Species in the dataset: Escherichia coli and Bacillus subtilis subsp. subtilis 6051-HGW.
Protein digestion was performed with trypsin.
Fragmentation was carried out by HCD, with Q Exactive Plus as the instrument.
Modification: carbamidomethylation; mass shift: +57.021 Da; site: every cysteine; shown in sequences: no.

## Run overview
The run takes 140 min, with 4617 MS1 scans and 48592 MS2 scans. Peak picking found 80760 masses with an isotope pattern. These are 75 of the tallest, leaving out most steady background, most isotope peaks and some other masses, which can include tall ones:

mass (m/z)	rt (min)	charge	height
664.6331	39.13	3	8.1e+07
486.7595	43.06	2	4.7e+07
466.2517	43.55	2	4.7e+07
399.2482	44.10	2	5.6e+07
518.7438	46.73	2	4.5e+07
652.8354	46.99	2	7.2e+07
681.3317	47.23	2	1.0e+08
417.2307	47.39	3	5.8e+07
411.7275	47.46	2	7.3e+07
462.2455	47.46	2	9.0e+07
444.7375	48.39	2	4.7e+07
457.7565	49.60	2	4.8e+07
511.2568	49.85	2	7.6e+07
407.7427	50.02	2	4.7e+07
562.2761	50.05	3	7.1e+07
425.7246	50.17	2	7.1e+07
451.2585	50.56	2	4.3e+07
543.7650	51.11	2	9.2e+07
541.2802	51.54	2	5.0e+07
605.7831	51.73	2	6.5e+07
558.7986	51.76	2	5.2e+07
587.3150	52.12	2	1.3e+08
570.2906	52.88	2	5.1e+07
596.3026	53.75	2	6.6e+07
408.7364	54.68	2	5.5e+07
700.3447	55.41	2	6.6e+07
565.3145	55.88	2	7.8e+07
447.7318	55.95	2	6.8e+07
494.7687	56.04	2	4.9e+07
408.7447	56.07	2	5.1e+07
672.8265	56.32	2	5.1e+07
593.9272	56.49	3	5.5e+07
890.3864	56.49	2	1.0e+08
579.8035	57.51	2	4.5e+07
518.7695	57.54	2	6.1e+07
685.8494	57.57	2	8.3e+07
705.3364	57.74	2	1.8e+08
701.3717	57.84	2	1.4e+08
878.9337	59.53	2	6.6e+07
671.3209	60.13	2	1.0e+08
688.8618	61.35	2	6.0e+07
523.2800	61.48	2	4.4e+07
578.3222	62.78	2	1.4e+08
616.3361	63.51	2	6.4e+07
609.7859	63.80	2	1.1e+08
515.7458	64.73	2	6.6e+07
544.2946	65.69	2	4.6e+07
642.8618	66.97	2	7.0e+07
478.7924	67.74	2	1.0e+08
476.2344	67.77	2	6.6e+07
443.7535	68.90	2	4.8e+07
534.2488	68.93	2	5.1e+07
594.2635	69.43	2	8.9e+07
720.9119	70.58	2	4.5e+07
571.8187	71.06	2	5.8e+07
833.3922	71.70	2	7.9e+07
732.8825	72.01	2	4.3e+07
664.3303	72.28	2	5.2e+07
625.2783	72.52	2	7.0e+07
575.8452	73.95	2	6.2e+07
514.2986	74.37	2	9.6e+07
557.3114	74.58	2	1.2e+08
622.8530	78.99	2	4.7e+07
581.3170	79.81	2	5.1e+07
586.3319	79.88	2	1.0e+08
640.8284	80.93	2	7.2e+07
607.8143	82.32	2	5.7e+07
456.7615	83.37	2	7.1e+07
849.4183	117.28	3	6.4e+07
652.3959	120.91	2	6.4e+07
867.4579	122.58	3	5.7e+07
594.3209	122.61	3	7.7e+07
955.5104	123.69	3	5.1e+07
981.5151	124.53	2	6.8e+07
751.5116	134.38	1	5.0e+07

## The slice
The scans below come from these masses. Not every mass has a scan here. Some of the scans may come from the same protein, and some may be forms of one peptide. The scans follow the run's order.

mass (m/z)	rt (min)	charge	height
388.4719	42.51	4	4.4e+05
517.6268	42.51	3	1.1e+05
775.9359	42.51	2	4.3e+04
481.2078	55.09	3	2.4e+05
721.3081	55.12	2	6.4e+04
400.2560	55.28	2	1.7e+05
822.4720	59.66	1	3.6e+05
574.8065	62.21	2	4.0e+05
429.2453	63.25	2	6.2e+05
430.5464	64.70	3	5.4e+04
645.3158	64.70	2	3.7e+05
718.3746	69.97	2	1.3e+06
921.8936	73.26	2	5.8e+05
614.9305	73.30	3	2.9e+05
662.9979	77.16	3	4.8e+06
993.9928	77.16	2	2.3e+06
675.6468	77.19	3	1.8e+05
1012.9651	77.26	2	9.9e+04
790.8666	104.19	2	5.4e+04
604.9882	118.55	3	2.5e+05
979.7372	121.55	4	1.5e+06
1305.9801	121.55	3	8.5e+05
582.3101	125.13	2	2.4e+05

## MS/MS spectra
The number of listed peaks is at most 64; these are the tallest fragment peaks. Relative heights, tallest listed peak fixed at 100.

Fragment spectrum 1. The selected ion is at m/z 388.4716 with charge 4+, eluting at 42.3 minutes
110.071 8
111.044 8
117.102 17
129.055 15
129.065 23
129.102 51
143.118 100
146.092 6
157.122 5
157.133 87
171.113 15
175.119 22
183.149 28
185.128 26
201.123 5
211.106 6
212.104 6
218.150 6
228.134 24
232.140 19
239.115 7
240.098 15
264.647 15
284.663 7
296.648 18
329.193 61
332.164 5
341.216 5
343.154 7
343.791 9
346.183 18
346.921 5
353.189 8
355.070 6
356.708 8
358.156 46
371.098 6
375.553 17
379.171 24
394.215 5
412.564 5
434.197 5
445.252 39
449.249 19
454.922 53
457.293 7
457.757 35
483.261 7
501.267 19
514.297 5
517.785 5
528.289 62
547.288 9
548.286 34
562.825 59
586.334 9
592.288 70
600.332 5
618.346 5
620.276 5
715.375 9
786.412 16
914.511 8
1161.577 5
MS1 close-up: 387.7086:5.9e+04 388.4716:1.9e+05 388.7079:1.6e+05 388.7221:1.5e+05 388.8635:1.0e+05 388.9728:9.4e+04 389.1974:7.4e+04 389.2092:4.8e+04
Fragment annotation:
y1 +R 175.119
y2 +G 232.140
y3 +P 329.193
y4 +K 457.293
y5 +E 586.334
y6 +E 715.375
y7 +A 786.412
y8 +K 914.511
y8^2 457.757
y9^2 +I 514.297
y10^2 +P 562.825
y10^3 375.553
b2 +AV 171.113
y5-H2O^2 284.663
y8-NH3^2 449.249
y11-NH3^2 618.346
a2 143.118
Candidate sequences:
1) AVQQPIKAEEKPGR (confidence 99%)
Likely co-fragmented peptide: AIM[Oxidation]VNGR [z=2] - b2 185.128, b3 332.164, y3 346.183, y4 445.252, y5 592.288

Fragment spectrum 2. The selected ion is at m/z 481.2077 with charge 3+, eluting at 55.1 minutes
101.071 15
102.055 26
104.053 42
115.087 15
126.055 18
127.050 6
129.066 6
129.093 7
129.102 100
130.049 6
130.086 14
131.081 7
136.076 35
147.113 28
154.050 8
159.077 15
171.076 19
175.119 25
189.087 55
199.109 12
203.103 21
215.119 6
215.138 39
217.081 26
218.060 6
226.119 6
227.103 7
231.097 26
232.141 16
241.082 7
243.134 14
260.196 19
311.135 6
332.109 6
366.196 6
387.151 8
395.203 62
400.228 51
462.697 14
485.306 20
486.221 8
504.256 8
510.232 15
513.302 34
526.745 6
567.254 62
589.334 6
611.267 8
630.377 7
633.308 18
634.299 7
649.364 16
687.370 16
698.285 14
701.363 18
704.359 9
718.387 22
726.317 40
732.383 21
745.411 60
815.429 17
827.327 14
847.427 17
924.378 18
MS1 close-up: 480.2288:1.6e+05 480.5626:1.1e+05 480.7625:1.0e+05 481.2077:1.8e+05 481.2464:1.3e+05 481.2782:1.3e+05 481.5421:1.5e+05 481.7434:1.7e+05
Fragment annotation:
y1 +R 175.119
y2 +G 232.141
y3 +Y 395.203
y4 +D 510.232
y5 +G 567.254
y6 +M 698.285
y7 +E 827.327
y8 +P 924.378
y8^2 462.697
y9^2 +K 526.745
b2-H2O 241.082
b6-H2O 726.317
a1 102.055
a2 231.097
immonium M 104.053
immonium Y 136.076
Candidate sequences:
1) EEMKPEMGDYGR (confidence 99%)

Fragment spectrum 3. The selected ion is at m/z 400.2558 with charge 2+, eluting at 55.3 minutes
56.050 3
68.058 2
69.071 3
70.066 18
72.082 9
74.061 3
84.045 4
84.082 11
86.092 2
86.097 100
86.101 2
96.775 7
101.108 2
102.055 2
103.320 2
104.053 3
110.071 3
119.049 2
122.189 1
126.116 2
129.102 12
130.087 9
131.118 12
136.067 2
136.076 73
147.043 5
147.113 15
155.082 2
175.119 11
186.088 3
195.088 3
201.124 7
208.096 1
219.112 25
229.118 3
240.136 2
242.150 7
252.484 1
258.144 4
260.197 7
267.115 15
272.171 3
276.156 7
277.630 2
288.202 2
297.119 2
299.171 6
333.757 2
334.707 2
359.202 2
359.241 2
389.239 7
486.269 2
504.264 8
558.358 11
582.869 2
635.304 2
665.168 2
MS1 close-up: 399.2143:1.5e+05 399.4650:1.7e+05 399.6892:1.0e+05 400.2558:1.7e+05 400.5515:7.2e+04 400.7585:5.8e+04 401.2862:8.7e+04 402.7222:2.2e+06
Fragment annotation:
y1 +K 147.113
y2 +L 260.197
y5 +GQI 558.358
b2 +LQ 242.150
b3 +G 299.171
y1-H2O 129.102
y1-NH3 130.087
immonium Q-NH3 84.045
immonium K-NH3 84.082
immonium L/I 86.097
immonium K 101.108
Candidate sequences:
1) LQGQILK (confidence 85%)

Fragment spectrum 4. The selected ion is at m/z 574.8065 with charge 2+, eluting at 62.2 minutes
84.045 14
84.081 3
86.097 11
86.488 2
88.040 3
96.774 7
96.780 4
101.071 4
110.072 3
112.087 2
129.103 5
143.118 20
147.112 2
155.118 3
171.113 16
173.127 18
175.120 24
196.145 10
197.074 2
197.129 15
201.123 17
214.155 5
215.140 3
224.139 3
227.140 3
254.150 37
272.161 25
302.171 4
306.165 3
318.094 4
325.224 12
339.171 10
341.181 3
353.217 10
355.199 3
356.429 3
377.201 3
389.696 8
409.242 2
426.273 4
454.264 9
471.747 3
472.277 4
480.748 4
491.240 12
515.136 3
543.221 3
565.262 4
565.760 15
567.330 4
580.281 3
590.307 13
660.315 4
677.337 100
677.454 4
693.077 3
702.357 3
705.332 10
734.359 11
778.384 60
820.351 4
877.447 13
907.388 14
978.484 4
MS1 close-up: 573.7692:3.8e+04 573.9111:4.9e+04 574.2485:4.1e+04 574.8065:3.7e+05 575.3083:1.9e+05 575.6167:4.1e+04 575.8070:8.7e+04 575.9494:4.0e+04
Fragment annotation:
y1 +R 175.120
y4 +YQN 580.281
y5 +P 677.337
y5^2 339.171
y6 +T 778.384
y6^2 389.696
y7 +V 877.447
b2 +GL 171.113
b3 +T 272.161
b5 +VT 472.277
y5-NH3 660.315
y8-H2O^2 480.748
b3-H2O 254.150
b4-H2O 353.217
b5-H2O 454.264
a2 143.118
internal TV-CO 173.127
internal LT-H2O 197.129
internal TV 201.123
internal LT 215.140
internal TVT 302.171
immonium Q-NH3 84.045
immonium L/I 86.097
immonium Q 101.071
immonium R-NH3 112.087
Candidate sequences:
1) GLTVTPYQNR (confidence 99%)

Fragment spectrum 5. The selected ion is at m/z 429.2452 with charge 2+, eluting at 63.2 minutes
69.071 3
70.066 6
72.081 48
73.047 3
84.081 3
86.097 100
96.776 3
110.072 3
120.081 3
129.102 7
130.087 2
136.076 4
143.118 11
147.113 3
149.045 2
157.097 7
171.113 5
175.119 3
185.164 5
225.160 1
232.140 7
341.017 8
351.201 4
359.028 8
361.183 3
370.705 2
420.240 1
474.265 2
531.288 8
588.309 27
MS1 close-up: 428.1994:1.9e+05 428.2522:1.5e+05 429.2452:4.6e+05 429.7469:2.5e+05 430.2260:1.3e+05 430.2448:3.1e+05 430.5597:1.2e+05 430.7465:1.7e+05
Fragment annotation:
y1 +R 175.119
y2 +G 232.140
y3 +E 361.183
y4 +L 474.265
y5 +G 531.288
y6 +G 588.309
y7^2 +I 351.201
b2 +VG 157.097
y8-H2O^2 370.705
a2 129.102
prec-H2O^2 420.240
internal GI-CO 143.118
internal GI 171.113
immonium V 72.081
immonium L/I 86.097
Candidate sequences:
1) VGIGGLEGR (confidence 99%)

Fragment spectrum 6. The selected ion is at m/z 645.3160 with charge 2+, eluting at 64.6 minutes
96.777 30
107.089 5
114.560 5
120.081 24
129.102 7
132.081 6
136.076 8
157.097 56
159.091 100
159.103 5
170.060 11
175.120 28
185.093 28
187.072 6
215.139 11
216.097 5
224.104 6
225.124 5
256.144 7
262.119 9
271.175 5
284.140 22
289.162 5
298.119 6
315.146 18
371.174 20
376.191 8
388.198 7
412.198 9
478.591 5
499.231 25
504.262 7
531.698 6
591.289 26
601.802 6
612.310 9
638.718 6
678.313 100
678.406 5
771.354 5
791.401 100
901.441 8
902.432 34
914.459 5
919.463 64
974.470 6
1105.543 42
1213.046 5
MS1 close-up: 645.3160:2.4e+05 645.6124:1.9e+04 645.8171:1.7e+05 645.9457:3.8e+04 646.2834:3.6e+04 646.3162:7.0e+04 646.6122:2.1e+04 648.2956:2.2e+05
Fragment annotation:
y1 +R 175.120
y2 +N 289.162
y3 +S 376.191
y4 +Q 504.262
y5 +S 591.289
y6 +S 678.313
y7 +L 791.401
y8 +Q 919.463
y9 +W 1105.543
y10^2 +P 601.802
b2 +SP 185.093
b3 +W 371.174
b4 +Q 499.231
b5 +L 612.310
y8-H2O 901.441
y8-NH3 902.432
a2 157.097
internal SQ 216.097
internal PW-CO 256.144
internal PW 284.140
internal WQ 315.146
internal PWQ 412.198
immonium W 159.091
Candidate sequences:
1) SPWQLSSQSNR (confidence 99%)

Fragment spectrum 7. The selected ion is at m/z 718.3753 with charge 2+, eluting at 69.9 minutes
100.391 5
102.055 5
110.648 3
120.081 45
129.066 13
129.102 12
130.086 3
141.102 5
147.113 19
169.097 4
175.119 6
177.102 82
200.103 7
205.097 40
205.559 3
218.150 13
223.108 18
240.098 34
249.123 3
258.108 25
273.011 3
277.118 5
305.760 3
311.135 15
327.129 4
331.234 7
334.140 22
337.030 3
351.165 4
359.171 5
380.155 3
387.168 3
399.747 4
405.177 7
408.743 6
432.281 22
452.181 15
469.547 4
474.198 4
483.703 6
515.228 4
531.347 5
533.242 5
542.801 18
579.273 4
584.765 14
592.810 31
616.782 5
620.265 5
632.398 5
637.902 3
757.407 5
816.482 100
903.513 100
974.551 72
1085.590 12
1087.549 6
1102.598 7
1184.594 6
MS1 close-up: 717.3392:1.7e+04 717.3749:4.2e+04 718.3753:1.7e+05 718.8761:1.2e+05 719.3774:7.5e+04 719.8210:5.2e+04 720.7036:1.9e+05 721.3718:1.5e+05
Fragment annotation:
y1 +K 147.113
y2 +A 218.150
y3 +L 331.234
y4 +T 432.281
y5 +V 531.347
y6 +T 632.398
y8 +PS 816.482
y8^2 408.743
y9 +S 903.513
y10 +A 974.551
b2 +GF 205.097
b3 +E 334.140
b6 +QAS 620.265
y1-H2O 129.102
y1-NH3 130.086
y11-NH3 1085.590
y11-H2O^2 542.801
b5-H2O 515.228
a2 177.102
internal QA 200.103
internal EQ-H2O 240.098
internal FE-CO 249.123
internal EQ 258.108
internal FE 277.118
internal FEQ-H2O 387.168
internal FEQ 405.177
immonium E 102.055
immonium F 120.081
Candidate sequences:
1) GFEQASPSTVTLAK (confidence 99%)

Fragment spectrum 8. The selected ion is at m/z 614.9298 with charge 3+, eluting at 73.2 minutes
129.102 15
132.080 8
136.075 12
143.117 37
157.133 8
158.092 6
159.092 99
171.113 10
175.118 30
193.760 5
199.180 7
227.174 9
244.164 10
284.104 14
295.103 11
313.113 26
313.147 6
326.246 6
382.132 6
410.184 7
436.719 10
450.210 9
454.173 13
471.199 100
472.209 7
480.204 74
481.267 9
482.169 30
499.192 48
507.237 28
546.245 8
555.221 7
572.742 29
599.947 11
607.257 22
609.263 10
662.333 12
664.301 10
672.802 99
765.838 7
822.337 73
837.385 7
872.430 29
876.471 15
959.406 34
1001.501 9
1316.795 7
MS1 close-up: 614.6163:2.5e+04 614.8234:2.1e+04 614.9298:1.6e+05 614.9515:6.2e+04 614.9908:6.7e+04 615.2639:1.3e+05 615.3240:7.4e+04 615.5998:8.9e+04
Fragment annotation:
y1 +R 175.118
y4 +GSM 450.210
y5 +G 507.237
y8 +GEE 822.337
y9 +H 959.406
y9^2 480.204
y11^2 +GQ 572.742
y13^2 +LS 672.802
y14^2 +W 765.838
b3 +[Gln->pyro-Glu]-QSN 313.113
b4 +W 499.192
y1-NH3 158.092
y9-H2O^2 471.199
y12-H2O^2 607.257
b3-H2O 295.103
b4-NH3 482.169
prec-NH3^3 609.263
immonium W 159.092
Candidate sequences:
1) [Gln->pyro-Glu]-QSNWLSGQHGEEGGSMR (confidence 99%)

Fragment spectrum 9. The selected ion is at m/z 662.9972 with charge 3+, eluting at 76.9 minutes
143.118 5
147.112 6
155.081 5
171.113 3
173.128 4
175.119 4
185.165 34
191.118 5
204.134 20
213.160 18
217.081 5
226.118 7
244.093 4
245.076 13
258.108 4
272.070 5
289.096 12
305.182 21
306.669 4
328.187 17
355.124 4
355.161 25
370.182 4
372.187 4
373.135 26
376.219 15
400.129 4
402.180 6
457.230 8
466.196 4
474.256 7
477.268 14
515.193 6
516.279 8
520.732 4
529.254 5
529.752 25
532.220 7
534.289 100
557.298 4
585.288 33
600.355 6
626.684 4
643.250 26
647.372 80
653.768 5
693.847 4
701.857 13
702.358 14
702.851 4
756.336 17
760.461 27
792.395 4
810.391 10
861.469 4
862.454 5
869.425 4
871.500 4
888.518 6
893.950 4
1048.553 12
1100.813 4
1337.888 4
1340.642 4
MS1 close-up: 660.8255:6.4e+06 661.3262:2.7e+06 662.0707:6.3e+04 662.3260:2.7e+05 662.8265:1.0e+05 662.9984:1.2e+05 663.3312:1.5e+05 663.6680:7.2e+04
Fragment annotation:
y1 +K 147.112
y2 +G 204.134
y3 +T 305.182
y4 +A 376.219
y5 +T 477.268
y6 +G 534.289
y7 +I 647.372
y8 +L 760.461
y9 +Q 888.518
y10 +C 1048.553
y14^2 701.857
b2 +IV 213.160
b3 +D 328.187
b4 +E 457.230
b5 +Q 585.288
b8 +PGA 810.391
y6-H2O 516.279
b8-H2O 792.395
a2 185.165
internal IG-CO 143.118
internal PG 155.081
internal IG 171.113
internal DE-CO 217.081
internal QP 226.118
internal DE 245.076
internal EQ 258.108
internal CQ 289.096
internal DEQ-H2O 355.124
internal EQP 355.161
internal DEQ 373.135
internal CQL 402.180
internal PGAEC 515.193
internal PGAECQ 643.250
y14^2 13C 702.358
Candidate sequences:
1) IVDEQPGAECQLIGTATGK (confidence 99%)

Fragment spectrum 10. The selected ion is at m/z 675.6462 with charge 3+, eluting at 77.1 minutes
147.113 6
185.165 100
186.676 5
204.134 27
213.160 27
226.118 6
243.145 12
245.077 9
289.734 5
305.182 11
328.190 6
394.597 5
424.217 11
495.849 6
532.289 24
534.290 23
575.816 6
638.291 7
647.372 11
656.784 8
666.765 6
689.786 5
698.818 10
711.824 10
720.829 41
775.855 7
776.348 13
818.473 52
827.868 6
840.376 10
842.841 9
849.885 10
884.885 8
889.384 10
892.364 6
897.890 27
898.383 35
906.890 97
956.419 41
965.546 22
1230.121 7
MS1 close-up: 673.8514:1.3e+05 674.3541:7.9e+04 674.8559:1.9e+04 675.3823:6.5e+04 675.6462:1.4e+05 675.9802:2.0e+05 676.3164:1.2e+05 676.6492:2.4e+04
Against scan 9, the neutral mass is about 37.95 Da heavier. The peaks in common include that scan's b2, b3, y1, y2, y3, y6 and y7. Moved by the same mass, divided by the ion's charge: that scan's y14^2 to 720.829.
Fragment annotation:
y1 +K 147.113
y2 +G 204.134
y3 +T 305.182
y6 +GTA 534.290
y7 +I 647.372
y14^2 720.829
y17^2 +DEQ 906.890
y18^2 +V 956.419
b2 +IV 213.160
b3 +D 328.190
y14-H2O^2 711.824
y15-H2O^2 775.855
y15-NH3^2 776.348
y16-H2O^2 840.376
y17-H2O^2 897.890
y17-NH3^2 898.383
a2 185.165
internal QP 226.118
internal DE 245.077
Candidate sequences:
1) IVDEQPGAECQLIGTATGK and a calcium ion in place of two protons (+37.947 Da), position not fixed by the fragments (confidence 90%)

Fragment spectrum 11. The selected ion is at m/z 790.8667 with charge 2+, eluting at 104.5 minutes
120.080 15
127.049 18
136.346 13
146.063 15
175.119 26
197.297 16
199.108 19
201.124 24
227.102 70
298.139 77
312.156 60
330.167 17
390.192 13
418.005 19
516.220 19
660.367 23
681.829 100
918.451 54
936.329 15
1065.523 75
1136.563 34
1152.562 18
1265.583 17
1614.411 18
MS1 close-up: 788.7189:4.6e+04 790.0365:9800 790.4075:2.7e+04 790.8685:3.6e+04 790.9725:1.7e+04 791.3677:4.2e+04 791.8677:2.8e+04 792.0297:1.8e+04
Fragment annotation:
y1 +R 175.119
y6 660.367
y8 +EE 918.451
y9 +F 1065.523
y10 +A 1136.563
y12^2 +PE 681.829
internal PE-CO 199.108
internal PE 227.102
internal PEA 298.139
immonium F 120.080
Candidate sequences:
1) MSPEAFEESVDAIR (confidence 99%)

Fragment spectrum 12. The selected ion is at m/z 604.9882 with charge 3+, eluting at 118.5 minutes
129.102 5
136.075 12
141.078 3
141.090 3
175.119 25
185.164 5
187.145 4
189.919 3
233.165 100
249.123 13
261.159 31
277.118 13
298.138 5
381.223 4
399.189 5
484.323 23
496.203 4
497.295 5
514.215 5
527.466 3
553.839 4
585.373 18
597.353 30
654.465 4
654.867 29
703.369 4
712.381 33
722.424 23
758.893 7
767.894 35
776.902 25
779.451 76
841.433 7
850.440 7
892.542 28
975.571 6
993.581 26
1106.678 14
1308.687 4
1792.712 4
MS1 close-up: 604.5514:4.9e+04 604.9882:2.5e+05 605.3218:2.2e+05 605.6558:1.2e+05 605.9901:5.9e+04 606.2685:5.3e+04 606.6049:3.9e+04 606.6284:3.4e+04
Fragment annotation: none made
Candidate sequences: unknown
Part of the spectrum fits: IFEDNSLTIGHTPLVR [z=3] - y1 175.119, b2 261.159, y4 484.323, y5 585.373, y7 779.451, y8 892.542, y9 993.581

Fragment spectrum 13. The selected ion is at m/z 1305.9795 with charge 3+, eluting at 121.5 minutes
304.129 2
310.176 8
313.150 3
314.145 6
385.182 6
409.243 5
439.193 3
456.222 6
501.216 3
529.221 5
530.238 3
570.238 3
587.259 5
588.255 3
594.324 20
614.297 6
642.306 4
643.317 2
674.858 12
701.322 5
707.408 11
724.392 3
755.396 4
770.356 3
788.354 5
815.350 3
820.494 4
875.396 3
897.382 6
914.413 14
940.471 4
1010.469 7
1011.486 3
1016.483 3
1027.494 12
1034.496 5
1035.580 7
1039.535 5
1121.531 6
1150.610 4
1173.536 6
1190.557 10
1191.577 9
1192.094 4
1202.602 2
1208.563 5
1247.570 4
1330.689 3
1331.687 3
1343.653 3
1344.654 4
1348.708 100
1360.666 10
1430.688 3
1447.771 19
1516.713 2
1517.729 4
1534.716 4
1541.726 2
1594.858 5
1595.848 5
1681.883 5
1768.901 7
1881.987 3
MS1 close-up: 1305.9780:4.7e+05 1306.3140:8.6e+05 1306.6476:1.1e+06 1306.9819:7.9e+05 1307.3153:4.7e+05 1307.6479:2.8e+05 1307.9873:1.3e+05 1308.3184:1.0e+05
Fragment annotation:
y2 +YK 310.176
y3 +V 409.243
y5 +GQ 594.324
y6 +I 707.408
y7 +I 820.494
y9 +SQ 1035.580
y10 +D 1150.610
y12 +PT 1348.708
y12^2 674.858
y13 +V 1447.771
y13^2 724.392
y14 +F 1594.858
y15 +S 1681.883
y16 +S 1768.901
y17 +L 1881.987
b3 +NQA 314.145
b4 +A 385.182
b5 +A 456.222
b6 +M 587.259
b9 +GGN 815.350
b10 +V 914.413
b11 +I 1027.494
b12 +Y 1190.557
b13 +G 1247.570
b14 +I 1360.666
b16 +SS 1534.716
y12-H2O 1330.689
y12-NH3 1331.687
b5-NH3 439.193
b6-NH3 570.238
b10-NH3 897.382
b11-NH3 1010.469
b12-NH3 1173.536
b14-NH3 1343.653
b15-NH3 1430.688
b16-H2O 1516.713
internal PSQ 313.150
internal PTDSQ 529.221
internal PSQGML 614.297
internal PTDSQI 642.306
b14-NH3 13C 1344.654
b16-H2O 13C 1517.729
y14 13C 1595.848
Candidate sequences:
1) NQAAAMGGNVIYGISSPSQGMLSSFVPTDSQIIGQVYK (confidence 99%)

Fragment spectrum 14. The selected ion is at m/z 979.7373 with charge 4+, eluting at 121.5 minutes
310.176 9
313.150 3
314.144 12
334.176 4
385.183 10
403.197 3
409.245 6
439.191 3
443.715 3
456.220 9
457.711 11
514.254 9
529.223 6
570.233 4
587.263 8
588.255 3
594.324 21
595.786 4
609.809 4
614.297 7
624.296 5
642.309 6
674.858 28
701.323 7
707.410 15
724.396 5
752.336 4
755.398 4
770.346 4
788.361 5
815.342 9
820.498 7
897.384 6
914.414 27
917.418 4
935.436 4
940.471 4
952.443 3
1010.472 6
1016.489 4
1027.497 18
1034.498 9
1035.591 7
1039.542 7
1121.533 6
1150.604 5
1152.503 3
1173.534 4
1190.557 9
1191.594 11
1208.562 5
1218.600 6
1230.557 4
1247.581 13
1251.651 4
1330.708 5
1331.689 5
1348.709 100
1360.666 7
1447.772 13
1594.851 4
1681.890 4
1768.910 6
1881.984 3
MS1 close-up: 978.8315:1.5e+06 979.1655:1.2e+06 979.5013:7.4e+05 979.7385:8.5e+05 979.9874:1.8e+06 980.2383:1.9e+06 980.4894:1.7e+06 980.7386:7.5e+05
Same neutral mass as scan 13, at another charge and at about the same time. The peaks in common include scan 13's y12, y12^2, y13, y13^2, y14, y15, y16 and y17.
Fragment annotation:
y2 +YK 310.176
y3 +V 409.245
y5 +GQ 594.324
y6 +I 707.410
y7 +I 820.498
y9 +SQ 1035.591
y10 +D 1150.604
y11 +T 1251.651
y12 +P 1348.709
y12^2 674.858
y13 +V 1447.772
y13^2 724.396
y14 +F 1594.851
y15 +S 1681.890
y16 +S 1768.910
y17 +L 1881.984
y22^2 1191.594
b3 +NQA 314.144
b4 +A 385.183
b5 +A 456.220
b6 +M 587.263
b9 +GGN 815.342
b10 +V 914.414
b11 +I 1027.497
b12 +Y 1190.557
b13 +G 1247.581
b14 +I 1360.666
y12-H2O 1330.708
y12-NH3 1331.689
b5-NH3 439.191
b6-NH3 570.233
b10-NH3 897.384
b11-NH3 1010.472
b12-NH3 1173.534
b13-NH3 1230.557
internal PSQ 313.150
internal IYG 334.176
internal PTDSQ 529.223
internal PSQGML 614.297
internal PTDSQI 642.309
Candidate sequences:
1) NQAAAMGGNVIYGISSPSQGMLSSFVPTDSQIIGQVYK (confidence 99%)

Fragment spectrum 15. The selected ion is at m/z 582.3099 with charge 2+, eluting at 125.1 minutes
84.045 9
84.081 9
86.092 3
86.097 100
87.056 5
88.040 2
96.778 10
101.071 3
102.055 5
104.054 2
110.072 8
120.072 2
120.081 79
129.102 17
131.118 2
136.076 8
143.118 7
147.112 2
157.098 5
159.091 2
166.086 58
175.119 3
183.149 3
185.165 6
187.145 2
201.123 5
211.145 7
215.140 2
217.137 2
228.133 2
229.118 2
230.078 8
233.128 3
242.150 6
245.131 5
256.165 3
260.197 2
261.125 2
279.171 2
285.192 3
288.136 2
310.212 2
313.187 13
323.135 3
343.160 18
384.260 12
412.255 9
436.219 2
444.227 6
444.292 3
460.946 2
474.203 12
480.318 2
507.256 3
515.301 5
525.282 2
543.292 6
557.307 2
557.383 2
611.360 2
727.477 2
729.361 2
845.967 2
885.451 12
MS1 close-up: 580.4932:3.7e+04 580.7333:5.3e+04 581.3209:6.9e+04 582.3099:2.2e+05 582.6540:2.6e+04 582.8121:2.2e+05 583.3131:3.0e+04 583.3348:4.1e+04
Fragment annotation:
y1 +F 166.086
y2 +L 279.171
b2 +VG 157.098
b3 +V 256.165
b4 +G 313.187
b5 +V 412.255
b6 +M 543.292
b9 +LND 885.451
b6-H2O 525.282
a2 129.102
a4 285.192
a5 384.260
a6 515.301
internal DL-CO 201.123
internal ML-CO 217.137
internal LN 228.133
internal DL 229.118
internal ND 230.078
internal ML 245.131
internal GVM 288.136
internal LND 343.160
internal MLND 474.203
immonium L/I 86.097
immonium N 87.056
immonium D 88.040
immonium M 104.054
immonium F 120.081
Candidate sequences:
1) VGVGVMLNDLF (confidence 99%)

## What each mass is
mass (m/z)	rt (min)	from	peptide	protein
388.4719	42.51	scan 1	AVQQPIKAEEKPGR	yecA
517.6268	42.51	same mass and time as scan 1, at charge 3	AVQQPIKAEEKPGR	yecA
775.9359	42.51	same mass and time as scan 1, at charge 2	AVQQPIKAEEKPGR	yecA
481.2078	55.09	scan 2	EEMKPEMGDYGR	yhhX
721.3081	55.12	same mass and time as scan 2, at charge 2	EEMKPEMGDYGR	yhhX
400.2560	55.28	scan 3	LQGQILK	pxpC
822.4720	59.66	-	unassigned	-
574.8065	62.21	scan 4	GLTVTPYQNR	yhhX
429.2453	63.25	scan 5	VGIGGLEGR	pxpC
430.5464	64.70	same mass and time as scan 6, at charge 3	SPWQLSSQSNR	pxpC
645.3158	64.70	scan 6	SPWQLSSQSNR	pxpC
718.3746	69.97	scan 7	GFEQASPSTVTLAK	yhhX
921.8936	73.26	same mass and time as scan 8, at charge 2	[Gln->pyro-Glu]-QSNWLSGQHGEEGGSMR	yjeI
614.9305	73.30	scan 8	[Gln->pyro-Glu]-QSNWLSGQHGEEGGSMR	yjeI
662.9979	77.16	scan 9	IVDEQPGAECQLIGTATGK	yjeI
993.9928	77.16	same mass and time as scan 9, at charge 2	IVDEQPGAECQLIGTATGK	yjeI
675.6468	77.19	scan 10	IVDEQPGAECQLIGTATGK, carrying a calcium ion in place of two protons (+37.947 Da) at an undetermined site	yjeI
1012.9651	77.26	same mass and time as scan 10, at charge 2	IVDEQPGAECQLIGTATGK and a calcium ion in place of two protons (+37.947 Da), position not fixed by the fragments	yjeI
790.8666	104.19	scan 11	MSPEAFEESVDAIR	yecA
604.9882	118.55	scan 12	unassigned	-
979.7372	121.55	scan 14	NQAAAMGGNVIYGISSPSQGMLSSFVPTDSQIIGQVYK	yjeI
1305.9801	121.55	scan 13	NQAAAMGGNVIYGISSPSQGMLSSFVPTDSQIIGQVYK	yjeI
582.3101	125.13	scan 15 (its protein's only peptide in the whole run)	VGVGVMLNDLF	pldA (rests on one peptide)

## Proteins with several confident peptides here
- Scans 1 and 11: 2 peptides of Uncharacterized protein YecA (yecA, P0AD05). These scans cover residues 159-172 and 190-203 of its 221 residues.
- Scans 2, 4 and 7: 3 peptides of Uncharacterized oxidoreductase YhhX (yhhX, P46853). These scans cover residues 116-125, 289-300 and 332-345 of its 345 residues.
- Scans 3, 5 and 6: 3 peptides of 5-oxoprolinase subunit C (pxpC, P75745). These scans cover residues 134-142, 196-206 and 211-217 of its 310 residues.
- Scans 8, 9, 10, 13 and 14: 3 peptides of Uncharacterized protein YjeI (yjeI, P0AF70). These scans cover residues 34-69 and 77-114 of its 117 residues.